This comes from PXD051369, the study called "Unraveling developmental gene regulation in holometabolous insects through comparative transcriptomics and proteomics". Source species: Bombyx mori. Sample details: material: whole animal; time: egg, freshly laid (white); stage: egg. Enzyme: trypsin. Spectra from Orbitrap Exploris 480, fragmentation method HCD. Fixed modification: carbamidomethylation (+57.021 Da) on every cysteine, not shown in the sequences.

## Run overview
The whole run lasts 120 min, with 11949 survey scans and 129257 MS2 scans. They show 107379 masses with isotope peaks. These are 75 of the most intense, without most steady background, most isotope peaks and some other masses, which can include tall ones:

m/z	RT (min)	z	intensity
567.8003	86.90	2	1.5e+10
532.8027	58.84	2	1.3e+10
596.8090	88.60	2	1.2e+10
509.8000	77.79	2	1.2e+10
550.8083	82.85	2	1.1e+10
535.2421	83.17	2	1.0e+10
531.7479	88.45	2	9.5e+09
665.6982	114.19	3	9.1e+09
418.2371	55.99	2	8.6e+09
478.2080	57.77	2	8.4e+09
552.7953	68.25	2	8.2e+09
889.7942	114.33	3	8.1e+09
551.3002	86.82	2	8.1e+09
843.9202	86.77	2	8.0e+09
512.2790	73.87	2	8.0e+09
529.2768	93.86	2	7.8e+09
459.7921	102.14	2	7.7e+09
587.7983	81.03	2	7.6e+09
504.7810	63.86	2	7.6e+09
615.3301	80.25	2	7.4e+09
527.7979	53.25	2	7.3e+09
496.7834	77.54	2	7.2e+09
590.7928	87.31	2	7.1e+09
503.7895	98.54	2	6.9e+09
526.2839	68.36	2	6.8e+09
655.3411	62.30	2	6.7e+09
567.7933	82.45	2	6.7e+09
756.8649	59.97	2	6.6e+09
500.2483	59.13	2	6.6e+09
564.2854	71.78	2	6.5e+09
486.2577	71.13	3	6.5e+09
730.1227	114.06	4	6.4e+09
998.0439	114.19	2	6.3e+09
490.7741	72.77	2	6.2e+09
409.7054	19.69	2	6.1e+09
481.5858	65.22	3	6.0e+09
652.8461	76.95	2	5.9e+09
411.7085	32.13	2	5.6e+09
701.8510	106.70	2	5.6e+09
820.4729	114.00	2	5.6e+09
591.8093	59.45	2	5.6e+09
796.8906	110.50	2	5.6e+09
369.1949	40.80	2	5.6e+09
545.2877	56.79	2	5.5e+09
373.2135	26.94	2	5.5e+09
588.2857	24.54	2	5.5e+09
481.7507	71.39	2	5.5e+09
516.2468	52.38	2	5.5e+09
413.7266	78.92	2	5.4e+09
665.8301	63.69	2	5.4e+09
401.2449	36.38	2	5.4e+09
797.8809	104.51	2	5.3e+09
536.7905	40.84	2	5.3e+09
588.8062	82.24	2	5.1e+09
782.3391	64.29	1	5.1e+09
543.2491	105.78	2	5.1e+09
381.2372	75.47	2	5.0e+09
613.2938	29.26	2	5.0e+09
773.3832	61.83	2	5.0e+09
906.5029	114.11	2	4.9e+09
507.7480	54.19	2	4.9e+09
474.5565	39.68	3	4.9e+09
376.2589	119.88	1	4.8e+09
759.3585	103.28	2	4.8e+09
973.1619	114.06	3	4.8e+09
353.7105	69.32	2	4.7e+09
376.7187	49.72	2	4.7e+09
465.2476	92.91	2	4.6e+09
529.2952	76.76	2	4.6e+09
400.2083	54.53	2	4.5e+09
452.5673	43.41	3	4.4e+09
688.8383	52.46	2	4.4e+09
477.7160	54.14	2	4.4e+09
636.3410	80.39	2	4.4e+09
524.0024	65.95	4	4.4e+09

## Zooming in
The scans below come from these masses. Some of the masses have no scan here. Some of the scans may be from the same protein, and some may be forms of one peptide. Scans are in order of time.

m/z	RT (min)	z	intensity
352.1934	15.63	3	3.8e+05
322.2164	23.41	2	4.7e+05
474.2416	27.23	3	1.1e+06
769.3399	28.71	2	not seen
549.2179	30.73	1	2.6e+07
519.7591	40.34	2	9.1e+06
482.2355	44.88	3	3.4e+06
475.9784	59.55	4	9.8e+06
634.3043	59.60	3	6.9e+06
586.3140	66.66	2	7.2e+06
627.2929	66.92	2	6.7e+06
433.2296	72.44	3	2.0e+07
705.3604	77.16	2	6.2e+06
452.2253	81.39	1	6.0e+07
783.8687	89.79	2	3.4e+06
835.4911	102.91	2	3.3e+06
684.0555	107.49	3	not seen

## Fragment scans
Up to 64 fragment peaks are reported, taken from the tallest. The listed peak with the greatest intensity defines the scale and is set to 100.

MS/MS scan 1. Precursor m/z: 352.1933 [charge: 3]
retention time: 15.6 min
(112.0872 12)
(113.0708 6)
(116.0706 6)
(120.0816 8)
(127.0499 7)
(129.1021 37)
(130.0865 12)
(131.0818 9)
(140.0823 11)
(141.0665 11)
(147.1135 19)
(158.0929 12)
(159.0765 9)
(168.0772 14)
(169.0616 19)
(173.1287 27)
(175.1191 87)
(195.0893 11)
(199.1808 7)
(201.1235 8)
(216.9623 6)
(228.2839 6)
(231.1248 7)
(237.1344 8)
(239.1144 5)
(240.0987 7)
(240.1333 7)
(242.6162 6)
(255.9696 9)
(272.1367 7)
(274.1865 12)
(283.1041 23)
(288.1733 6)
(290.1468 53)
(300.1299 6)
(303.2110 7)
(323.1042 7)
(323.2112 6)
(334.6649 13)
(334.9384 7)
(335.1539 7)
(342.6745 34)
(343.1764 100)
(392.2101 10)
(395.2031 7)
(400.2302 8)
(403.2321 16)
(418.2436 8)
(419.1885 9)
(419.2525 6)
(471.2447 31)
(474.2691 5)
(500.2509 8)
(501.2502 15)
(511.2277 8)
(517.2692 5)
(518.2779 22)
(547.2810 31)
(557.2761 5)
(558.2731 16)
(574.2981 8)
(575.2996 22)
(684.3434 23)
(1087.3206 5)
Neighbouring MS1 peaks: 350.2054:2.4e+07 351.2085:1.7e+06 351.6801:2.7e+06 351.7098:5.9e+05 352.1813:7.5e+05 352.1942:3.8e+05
Top candidate: ISAVHKEDR
Conf.: 0.99
Lower-ranked matches: none
Labelled peaks: y1 175.12; y2 290.15; y5^2 342.67; y8^2 471.24; y4 547.28; a2 173.13; y5 684.34; y1-NH3 158.09; Imm-R-NH3 112.09; y6^2 392.21; y3 419.19; b2 201.12; y2-H2O 272.14; internal HKE 395.20

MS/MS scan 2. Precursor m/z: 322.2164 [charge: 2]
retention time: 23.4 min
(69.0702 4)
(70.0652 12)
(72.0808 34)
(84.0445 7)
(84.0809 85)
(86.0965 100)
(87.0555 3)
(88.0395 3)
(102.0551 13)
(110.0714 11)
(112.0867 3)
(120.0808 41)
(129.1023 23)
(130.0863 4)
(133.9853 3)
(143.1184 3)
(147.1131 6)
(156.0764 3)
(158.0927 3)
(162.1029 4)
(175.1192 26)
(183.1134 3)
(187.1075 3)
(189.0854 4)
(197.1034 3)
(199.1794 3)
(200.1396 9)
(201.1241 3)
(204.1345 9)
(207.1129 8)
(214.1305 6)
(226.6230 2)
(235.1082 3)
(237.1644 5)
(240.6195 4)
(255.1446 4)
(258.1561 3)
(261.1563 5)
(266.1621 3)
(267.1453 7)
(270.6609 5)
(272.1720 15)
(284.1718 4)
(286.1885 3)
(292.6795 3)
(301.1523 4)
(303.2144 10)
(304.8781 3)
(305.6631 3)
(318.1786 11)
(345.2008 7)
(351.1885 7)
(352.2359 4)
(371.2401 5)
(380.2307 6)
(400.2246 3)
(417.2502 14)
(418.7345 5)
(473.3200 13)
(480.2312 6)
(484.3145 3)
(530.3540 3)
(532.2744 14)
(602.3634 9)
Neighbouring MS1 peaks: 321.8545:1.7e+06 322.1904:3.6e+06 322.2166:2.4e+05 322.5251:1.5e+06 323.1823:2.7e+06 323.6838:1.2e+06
Top candidate: unidentified

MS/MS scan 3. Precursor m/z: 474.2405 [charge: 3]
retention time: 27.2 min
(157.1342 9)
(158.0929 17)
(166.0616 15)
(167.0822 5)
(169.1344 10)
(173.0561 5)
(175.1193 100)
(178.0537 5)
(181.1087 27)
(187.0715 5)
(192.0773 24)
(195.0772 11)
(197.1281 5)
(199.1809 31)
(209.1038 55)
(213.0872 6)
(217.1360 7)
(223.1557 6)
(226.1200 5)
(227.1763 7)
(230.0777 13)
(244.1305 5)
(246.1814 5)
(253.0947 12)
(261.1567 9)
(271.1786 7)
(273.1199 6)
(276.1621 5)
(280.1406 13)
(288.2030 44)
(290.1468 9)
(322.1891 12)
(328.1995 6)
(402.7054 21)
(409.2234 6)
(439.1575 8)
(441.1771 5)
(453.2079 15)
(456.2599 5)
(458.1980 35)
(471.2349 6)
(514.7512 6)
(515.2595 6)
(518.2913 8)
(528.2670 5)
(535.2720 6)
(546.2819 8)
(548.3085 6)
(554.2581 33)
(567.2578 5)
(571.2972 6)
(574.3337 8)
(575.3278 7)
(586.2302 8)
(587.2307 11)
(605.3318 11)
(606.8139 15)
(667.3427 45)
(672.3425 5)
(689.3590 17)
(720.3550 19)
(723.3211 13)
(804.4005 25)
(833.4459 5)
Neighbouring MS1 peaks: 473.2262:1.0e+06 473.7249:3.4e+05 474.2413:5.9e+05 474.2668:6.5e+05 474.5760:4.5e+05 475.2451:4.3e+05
Top candidate: AHALSHHLTYDR
Conf.: 0.99
Lower-ranked matches: none
Labelled peaks: y1 175.12; b2 209.10; y5 667.34; y4 554.26; a2 181.11; y6 804.40; y6^2 402.71; y1-NH3 158.09; y3 453.21; y10^2 606.81; b3 280.14; internal HAL 322.19; y2 290.15; y2-NH3 273.12; y7^2 471.23; y9^2 571.30; internal HALS 409.22; y8^2 514.75; internal HLTY 515.26

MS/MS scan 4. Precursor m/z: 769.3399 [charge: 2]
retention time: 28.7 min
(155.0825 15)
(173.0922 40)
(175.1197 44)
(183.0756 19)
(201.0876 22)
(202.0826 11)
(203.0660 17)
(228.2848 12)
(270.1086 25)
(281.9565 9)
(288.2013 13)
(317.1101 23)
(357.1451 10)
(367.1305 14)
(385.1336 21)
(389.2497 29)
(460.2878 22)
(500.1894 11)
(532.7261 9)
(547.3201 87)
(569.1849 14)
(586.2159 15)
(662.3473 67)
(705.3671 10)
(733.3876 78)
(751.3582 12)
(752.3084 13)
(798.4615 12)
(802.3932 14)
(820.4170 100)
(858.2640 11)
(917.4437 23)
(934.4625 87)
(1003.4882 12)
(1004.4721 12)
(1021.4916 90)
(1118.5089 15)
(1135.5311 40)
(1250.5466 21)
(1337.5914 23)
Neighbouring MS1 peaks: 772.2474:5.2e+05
Top candidate: EASDNSNSADSATIR
Conf.: 0.99
Lower-ranked matches: none
Labelled peaks: y8 820.42; y10 1021.49; y5 547.32; y9 934.46; y7 733.39; y6 662.35; y1 175.12; a2 173.09; y11 1135.53; y3 389.25; b3-H2O 270.11; internal SDN 317.11; y9-NH3 917.44; y13 1337.59; b2 201.09; y4 460.29; b4-H2O 385.13; y12 1250.55; b2-H2O 183.08; internal SD 203.07; b6-H2O 586.22; y11-NH3 1118.51; y8-H2O 802.39; y2 288.20; y10-H2O 1003.49; y10-NH3 1004.47; internal NS 202.08

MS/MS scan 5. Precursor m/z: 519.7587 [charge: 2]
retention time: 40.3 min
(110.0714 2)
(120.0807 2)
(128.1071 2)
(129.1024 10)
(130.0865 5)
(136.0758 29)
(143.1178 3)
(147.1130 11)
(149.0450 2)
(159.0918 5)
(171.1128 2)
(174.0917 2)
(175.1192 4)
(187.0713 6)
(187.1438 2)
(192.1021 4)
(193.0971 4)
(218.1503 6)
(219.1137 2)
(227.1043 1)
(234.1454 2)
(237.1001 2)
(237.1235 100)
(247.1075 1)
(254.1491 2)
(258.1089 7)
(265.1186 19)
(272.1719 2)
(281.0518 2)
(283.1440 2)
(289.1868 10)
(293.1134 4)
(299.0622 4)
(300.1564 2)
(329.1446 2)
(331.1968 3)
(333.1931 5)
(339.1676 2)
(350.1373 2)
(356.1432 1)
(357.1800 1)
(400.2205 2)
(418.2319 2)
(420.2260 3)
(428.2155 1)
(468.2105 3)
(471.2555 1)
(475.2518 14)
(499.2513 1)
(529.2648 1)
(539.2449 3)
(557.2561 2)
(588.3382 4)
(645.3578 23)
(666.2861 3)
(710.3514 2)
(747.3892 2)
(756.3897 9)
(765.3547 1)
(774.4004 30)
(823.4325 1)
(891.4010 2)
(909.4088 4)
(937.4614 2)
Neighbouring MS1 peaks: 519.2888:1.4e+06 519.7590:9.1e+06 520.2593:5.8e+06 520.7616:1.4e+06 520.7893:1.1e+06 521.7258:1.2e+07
Top candidate: TYEGIGEAAK
Conf.: 0.99
Lower-ranked matches: none
Labelled peaks: a2 237.12; y8 774.40; Imm-Y 136.08; y7 645.36; b2 265.12; y5 475.25; y1 147.11; y1-H2O 129.10; y3 289.19; y8-H2O 756.39; internal GEA 258.11; internal EG 187.07; y2 218.15; y1-NH3 130.09; internal YE 293.11; y6 588.34; internal GI-CO 143.12; y4 418.23; y9 937.46; internal GEAA 329.14; y4-H2O 400.22; internal GI 171.11; internal EGI 300.16; internal YEG 350.14; b2-H2O 247.11; internal EGIG 357.18

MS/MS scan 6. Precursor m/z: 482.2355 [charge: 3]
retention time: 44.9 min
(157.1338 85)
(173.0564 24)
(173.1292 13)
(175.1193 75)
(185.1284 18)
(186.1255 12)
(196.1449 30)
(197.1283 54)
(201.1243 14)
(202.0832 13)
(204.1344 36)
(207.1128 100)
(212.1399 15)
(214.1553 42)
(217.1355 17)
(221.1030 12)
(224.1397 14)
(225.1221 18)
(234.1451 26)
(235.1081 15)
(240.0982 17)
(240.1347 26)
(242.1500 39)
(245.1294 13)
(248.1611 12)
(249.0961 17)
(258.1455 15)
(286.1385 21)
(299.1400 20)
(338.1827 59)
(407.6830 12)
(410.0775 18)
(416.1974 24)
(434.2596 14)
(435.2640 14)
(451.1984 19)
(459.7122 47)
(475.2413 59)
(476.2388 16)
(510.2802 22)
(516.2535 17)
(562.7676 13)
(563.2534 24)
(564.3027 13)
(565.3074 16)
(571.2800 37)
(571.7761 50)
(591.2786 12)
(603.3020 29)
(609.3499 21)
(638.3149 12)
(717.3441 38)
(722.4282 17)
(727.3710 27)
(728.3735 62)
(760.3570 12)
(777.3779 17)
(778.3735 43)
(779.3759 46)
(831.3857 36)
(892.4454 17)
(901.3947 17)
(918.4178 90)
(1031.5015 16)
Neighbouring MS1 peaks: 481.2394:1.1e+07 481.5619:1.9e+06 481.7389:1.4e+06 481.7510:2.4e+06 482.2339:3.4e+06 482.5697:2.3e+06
Top candidate: DGIQLSNNQHYR
Conf.: 0.99
Lower-ranked matches: none
Labelled peaks: y7 918.42; y1 175.12; y2 338.18; y3 475.24; y9-NH3^2 571.78; y7^2 459.71; y5 717.34; y9-H2O^2 571.28; y6 831.39; y4 603.30; y6^2 416.20; b2 173.06; b3 286.14; y7-NH3^2 451.20; y8^2 516.25; y7-NH3 901.39; y8 1031.50; a3 258.15; y6-NH3^2 407.68

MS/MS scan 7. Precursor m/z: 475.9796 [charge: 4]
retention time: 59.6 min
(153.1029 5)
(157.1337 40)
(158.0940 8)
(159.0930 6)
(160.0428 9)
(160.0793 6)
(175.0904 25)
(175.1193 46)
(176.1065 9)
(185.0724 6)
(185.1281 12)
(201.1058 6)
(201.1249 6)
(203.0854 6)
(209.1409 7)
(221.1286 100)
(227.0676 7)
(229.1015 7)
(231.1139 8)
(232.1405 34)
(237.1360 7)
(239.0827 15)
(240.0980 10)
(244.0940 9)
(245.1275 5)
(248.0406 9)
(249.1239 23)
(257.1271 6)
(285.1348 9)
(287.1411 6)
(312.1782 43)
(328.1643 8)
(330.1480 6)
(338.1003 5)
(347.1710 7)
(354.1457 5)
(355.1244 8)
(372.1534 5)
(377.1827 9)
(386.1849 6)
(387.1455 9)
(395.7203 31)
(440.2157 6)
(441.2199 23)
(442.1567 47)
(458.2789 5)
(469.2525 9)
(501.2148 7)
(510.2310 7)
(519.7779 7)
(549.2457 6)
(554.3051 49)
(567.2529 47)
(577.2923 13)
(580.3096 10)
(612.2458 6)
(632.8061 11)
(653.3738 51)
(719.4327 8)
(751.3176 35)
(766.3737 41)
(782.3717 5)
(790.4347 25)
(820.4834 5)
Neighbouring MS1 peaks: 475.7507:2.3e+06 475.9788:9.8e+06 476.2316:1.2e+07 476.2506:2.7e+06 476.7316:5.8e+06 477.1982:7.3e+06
Top candidate: TFQQDQDTFHVIEHR
Conf.: 0.99
Lower-ranked matches: none
Labelled peaks: a2 221.13; y5 653.37; y4 554.31; y1 175.12; y2 312.18; y6^2 395.72; y6 790.43; y3 441.22; b2 249.12; y9^2 577.29; y10-NH3^2 632.81; internal FH 285.13; b3 377.18; y7^2 469.25; internal QD 244.09; y1-NH3 158.09; b2-H2O 231.11; internal HV-CO 209.14; y8^2 519.78; internal HV 237.14; internal TFH 386.18; internal QQ 257.13; internal QQD 372.15

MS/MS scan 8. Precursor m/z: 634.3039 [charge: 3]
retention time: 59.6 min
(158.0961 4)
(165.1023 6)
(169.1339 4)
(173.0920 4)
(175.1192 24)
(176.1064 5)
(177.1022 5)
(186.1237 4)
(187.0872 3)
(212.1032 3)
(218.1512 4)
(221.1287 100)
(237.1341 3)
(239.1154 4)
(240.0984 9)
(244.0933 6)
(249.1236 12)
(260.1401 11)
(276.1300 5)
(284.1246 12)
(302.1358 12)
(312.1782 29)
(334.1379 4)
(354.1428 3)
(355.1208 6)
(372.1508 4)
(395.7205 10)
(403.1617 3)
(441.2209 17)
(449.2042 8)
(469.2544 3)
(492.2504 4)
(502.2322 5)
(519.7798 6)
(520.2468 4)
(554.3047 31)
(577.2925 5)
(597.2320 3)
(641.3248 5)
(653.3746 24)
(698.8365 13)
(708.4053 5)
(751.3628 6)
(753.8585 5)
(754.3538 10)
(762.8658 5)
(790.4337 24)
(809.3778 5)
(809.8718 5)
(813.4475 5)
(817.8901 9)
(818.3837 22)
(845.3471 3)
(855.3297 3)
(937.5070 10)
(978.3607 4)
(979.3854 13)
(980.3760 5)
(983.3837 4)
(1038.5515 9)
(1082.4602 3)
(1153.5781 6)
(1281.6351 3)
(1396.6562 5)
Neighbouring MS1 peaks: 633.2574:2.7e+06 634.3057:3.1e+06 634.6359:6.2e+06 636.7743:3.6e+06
The same neutral mass as scan 7, in a different charge state and at about the same time. The peaks in common include that scan's y3, y4, y5, y6, y6^2, y7^2, y8^2 and y9^2.
Top candidate: TFQQDQDTFHVIEHR
Conf.: 0.99
Lower-ranked matches: none
Labelled peaks: a2 221.13; y4 554.30; y2 312.18; y5 653.37; y1 175.12; y6 790.43; y13-NH3^2 818.38; y3 441.22; y11^2 698.84; b2 249.12; y6^2 395.72; y12-NH3^2 754.35; y7 937.51; y8 1038.55; y13-H2O^2 817.89; y9 1153.58; y8^2 519.78; internal QD 244.09; y9^2 577.29; y10^2 641.32; y11 1396.66; y12^2 762.87; y12-H2O^2 753.86; internal QQD 372.15; y10 1281.64; b7-H2O 845.35; internal HV 237.13; y7^2 469.25

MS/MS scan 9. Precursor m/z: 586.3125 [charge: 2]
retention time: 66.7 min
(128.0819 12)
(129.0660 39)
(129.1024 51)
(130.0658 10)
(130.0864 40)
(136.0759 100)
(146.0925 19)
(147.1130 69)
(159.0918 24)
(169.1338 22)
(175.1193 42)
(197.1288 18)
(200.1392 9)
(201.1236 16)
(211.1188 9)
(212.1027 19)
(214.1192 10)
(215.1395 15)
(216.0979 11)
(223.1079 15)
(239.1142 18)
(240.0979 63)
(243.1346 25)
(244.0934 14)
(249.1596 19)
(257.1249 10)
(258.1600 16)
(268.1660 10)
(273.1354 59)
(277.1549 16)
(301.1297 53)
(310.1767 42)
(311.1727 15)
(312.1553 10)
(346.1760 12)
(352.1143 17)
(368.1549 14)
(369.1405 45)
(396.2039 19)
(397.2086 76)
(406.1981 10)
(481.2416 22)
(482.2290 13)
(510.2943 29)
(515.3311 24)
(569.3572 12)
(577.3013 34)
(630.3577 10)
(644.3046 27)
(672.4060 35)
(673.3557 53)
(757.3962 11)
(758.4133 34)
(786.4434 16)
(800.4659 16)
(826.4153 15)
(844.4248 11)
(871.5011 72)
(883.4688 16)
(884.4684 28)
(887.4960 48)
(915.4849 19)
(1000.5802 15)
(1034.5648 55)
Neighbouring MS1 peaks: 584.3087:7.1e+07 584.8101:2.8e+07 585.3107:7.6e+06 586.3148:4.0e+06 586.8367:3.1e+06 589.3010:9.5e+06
Top candidate: HYIQDLLNR
Conf.: 0.99
Lower-ranked matches: none
Labelled peaks: Imm-Y 136.08; y7 871.50; a2 273.14; y8 1034.56; b2 301.13; y1 175.12; y6 758.41; y4 515.33; b3-H2O 396.20; b7 883.47; y5 630.36

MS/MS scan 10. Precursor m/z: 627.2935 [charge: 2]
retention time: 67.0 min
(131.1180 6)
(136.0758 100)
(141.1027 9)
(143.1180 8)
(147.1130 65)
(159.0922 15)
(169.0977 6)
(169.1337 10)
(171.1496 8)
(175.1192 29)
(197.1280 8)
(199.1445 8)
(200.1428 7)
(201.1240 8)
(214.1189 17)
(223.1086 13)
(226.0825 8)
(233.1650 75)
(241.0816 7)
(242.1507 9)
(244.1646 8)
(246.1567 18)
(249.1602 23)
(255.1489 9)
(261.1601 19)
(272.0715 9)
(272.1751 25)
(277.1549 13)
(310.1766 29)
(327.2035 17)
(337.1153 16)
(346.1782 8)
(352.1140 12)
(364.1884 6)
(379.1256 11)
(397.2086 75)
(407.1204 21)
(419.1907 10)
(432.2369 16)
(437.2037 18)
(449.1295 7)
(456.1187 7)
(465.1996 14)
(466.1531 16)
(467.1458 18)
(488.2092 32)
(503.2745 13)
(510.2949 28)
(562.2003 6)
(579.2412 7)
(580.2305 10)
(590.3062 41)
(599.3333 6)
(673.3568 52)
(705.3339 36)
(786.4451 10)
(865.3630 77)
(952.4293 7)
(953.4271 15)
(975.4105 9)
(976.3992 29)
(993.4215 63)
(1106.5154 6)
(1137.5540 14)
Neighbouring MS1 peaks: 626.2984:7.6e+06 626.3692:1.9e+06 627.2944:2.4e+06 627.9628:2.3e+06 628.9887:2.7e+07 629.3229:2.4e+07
Top candidate: FLQCDSAWAR
Conf.: 0.99
Lower-ranked matches: none
Labelled peaks: y7 865.36; a2 233.17; y8 993.42; y5 590.31; y6 705.33; y8-H2O^2 488.21; y1 175.12; y8-NH3 976.40; b2 261.16; y2 246.16; y3 432.24; Imm-W 159.09; y4 503.27; y8-H2O 975.41; y9 1106.52

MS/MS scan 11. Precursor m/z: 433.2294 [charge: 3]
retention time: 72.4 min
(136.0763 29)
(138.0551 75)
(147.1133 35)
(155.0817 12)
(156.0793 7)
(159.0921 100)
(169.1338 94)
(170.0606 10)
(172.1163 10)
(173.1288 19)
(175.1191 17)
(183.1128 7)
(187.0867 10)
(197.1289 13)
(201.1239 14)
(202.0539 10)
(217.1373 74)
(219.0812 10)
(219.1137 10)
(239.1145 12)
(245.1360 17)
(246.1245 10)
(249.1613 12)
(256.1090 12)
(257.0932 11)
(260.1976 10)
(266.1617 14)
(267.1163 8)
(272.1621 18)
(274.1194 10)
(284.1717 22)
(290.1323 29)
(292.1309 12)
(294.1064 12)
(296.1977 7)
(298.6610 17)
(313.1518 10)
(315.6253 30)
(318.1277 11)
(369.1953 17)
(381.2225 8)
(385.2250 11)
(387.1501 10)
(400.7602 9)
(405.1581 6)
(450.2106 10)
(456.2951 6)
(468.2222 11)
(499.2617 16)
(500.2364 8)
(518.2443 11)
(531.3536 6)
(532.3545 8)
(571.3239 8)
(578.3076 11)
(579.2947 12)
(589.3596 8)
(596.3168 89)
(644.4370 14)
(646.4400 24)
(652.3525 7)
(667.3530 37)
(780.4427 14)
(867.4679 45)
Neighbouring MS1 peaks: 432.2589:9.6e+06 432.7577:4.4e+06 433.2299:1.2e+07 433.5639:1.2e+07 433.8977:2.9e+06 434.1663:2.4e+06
Top candidate: IMWSLAPNTHK
Conf.: 0.99
Lower-ranked matches: none
Labelled peaks: Imm-W 159.09; y5 596.32; a2 217.14; y8 867.47; y6 667.35; y1 147.11; internal MW-CO 290.13; y2 284.17; internal SL-CO 173.13; internal SLA 272.16; b2 245.14; y5^2 298.66; y4 499.26; y7 780.44; internal SL 201.12; y2-H2O 266.16; internal WS-H2O 256.11; internal TH 239.11; y5-NH3 579.29; y5-H2O 578.31; b4 518.24; internal MW 318.13; y3 385.23; internal PNTH 450.21; internal MWS-H2O 387.15; internal PNT 313.15; internal WS-CO 246.12; internal WS 274.12; b4-H2O 500.24; internal SL-H2O 183.11; internal MWS 405.16

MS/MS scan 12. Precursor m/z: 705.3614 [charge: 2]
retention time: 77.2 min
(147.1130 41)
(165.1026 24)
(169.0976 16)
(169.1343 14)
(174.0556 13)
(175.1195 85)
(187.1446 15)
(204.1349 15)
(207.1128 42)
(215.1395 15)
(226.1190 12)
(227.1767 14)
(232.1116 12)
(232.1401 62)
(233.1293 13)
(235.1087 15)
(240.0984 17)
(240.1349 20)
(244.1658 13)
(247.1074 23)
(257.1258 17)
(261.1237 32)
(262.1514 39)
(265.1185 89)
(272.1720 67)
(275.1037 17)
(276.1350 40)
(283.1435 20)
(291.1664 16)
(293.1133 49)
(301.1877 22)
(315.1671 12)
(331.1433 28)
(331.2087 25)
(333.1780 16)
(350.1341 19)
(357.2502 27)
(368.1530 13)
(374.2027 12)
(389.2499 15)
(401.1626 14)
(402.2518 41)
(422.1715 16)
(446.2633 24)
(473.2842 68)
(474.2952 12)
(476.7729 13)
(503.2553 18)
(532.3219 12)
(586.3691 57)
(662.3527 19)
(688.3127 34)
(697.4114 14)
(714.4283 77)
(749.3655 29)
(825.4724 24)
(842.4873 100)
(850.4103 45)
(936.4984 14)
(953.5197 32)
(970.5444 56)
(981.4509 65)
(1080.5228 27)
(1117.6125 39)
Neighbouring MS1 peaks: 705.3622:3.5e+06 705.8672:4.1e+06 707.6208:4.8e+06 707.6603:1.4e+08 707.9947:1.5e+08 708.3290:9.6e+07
Top candidate: EYFQQQLAAVGR
Conf.: 0.99
Lower-ranked matches: none
Labelled peaks: y8 842.49; a2 265.12; y1 175.12; y7 714.43; y5 473.28; y2 232.14; y6 586.37; y9 970.54; b2 293.11; internal FQ 276.14; y10 1117.61; y9-NH3 953.52; y3 331.21; internal QQ 257.13; b2-H2O 275.10; b3-H2O 422.17

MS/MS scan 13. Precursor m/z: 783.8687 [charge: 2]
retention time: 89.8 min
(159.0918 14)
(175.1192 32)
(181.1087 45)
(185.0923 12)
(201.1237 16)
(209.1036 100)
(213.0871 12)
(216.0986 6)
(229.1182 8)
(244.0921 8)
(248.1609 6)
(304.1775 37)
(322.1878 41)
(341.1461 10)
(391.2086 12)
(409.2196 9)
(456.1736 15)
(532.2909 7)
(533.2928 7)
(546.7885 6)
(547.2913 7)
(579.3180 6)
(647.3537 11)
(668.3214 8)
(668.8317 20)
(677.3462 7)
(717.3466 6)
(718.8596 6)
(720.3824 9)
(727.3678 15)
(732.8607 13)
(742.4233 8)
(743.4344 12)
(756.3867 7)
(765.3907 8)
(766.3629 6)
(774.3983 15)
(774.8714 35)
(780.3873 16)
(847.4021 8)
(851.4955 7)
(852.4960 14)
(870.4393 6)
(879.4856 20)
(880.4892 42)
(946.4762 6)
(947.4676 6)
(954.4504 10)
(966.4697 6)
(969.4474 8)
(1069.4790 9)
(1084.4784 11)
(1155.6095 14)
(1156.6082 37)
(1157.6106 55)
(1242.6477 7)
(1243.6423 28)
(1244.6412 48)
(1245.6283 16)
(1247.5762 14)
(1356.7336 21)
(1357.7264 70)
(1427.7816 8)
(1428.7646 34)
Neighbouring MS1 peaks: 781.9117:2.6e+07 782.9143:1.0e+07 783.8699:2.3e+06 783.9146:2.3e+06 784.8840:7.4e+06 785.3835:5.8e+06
Top candidate: PSANLDNFMSDSLR
Conf.: 0.35
Lower-ranked matches: none
Labelled peaks: p-H2O^2 774.87; y1 175.12; b2 185.09; y9 1084.48; y8 969.45

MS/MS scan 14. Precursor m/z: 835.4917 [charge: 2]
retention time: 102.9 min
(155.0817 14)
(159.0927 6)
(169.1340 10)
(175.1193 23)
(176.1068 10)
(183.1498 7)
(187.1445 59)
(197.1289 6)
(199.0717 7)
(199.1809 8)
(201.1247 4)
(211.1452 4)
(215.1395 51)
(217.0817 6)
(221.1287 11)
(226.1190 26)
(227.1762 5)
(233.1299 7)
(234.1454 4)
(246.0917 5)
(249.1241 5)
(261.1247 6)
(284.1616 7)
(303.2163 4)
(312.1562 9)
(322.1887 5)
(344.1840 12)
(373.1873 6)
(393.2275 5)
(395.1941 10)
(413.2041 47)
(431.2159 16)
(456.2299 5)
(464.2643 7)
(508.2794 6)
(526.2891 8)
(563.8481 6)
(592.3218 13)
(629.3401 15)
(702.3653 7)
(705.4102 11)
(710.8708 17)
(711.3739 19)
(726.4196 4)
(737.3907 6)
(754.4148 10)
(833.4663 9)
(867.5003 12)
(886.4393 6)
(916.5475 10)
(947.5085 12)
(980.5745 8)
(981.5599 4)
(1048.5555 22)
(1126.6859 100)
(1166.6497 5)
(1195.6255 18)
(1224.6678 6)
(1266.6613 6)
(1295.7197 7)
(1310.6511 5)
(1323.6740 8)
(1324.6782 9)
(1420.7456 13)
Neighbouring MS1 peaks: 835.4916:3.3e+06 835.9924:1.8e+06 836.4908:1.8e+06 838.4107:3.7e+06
Top candidate: TIESIPLSTNAGLIIK
Conf.: 0.90
Lower-ranked matches: none
Labelled peaks: y11 1126.69; a2 187.14; b2 215.14; b4-H2O 413.20; b4 431.22; b3 344.18; y9 916.55; b5-H2O 526.29; b2-H2O 197.13; y11^2 563.85
Looks chimeric with: FTPGAFTNQIQAAFR (2+, m/z 834.93): y1 175.12; b2 249.12; y2 322.19; y3 393.23; y4 464.26; y5 592.32; y6 705.41; y7 833.47; y8 947.51; y9 1048.56; y10 1195.63; y11 1266.66; y13 1420.75

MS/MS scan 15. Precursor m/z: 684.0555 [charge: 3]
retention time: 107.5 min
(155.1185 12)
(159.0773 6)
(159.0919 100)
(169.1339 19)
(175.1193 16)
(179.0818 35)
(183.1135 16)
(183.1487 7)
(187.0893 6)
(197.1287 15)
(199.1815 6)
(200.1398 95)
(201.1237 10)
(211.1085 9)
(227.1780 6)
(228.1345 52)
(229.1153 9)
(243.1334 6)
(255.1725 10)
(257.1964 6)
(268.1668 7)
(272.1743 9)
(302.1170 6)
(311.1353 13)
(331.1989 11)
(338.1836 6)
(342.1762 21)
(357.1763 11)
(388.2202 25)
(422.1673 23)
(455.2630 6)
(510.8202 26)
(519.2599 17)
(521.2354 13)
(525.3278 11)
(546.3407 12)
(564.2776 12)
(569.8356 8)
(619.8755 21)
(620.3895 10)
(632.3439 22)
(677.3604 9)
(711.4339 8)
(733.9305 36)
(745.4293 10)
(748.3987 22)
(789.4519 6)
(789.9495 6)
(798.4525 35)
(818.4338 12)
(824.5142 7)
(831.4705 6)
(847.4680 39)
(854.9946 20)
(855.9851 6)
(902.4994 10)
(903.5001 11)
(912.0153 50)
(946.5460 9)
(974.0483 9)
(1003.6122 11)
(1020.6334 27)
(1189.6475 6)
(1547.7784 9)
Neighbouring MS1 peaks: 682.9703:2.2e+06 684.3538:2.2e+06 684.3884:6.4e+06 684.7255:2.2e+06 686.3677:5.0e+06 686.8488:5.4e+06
Top candidate: NINLEVEFAPVISVPRPR
Conf.: 0.99
Lower-ranked matches: none
Labelled peaks: a2 200.14; b2 228.13; y16^2 912.02; y13^2 733.93; y14^2 798.45; y9 1020.63; y9^2 510.82; y11^2 619.88; b3 342.18; y15^2 854.99; internal PV-CO 169.13; internal IS-H2O 183.11; y1 175.12; internal PV 197.13; y10^2 546.34; y9-NH3 1003.61; y16-NH3^2 903.50; y4 525.33; internal NLE 357.18; internal IS 201.12; b2-NH3 211.11; y2 272.17; y6 711.43; internal APV 268.17; y7 824.51; y14-H2O^2 isotope 789.95; internal LE 243.13; y14-H2O^2 789.45; b4 455.26

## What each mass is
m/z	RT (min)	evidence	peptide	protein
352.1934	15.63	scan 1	ISAVHKEDR	Ig-like domain-containing protein (A0A8R1WMX0)
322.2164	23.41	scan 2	unknown	-
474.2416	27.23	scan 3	AHALSHHLTYDR	BCL2-associated athanogene 6 (A0A8R2C816)
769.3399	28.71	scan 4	EASDNSNSADSATIR	BCL2-associated athanogene 6 (A0A8R2C816)
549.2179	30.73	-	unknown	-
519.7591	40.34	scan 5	TYEGIGEAAK	Transmembrane trafficking protein (Q1HQA9)
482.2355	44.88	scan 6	DGIQLSNNQHYR	Ig-like domain-containing protein (A0A8R1WMX0)
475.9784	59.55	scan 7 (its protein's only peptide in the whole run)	TFQQDQDTFHVIEHR	Tetraspanin (Q1HQ39) (rests on one peptide)
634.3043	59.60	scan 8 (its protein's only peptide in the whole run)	TFQQDQDTFHVIEHR	Tetraspanin (Q1HQ39) (rests on one peptide)
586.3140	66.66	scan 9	HYIQDLLNR	BCL2-associated athanogene 6 (A0A8R2C816)
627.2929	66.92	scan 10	FLQCDSAWAR	BCL2-associated athanogene 6 (A0A8R2C816)
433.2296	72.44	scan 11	IMWSLAPNTHK	Transmembrane trafficking protein (Q1HQA9)
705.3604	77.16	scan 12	EYFQQQLAAVGR	BCL2-associated athanogene 6 (A0A8R2C816)
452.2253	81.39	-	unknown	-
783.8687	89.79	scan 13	PSANLDNFMSDSLR (only a guess)	BCL2-associated athanogene 6 (A0A8R2C816), if the peptide is right
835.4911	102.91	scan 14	TIESIPLSTNAGLIIK	Ig-like domain-containing protein (A0A8R1WMX0)
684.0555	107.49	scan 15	NINLEVEFAPVISVPRPR	Ig-like domain-containing protein (A0A8R1WMX0)

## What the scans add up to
- Scans 1, 6, 14 and 15: 4 peptides of Ig-like domain-containing protein (A0A8R1WMX0). These scans cover residues 68-83, 193-201, 219-236 and 264-275 of its 370 residues.
- Scans 3, 4, 9, 10 and 12: 5 peptides of BCL2-associated athanogene 6 (A0A8R2C816). These scans cover residues 676-697, 705-716, 800-808 and 1378-1392 of its 1445 residues. Scan 13 may belong here too.
- Scans 5 and 11: 2 peptides of Transmembrane trafficking protein (Q1HQA9). These scans cover residues 20-30 and 120-129 of its 205 residues.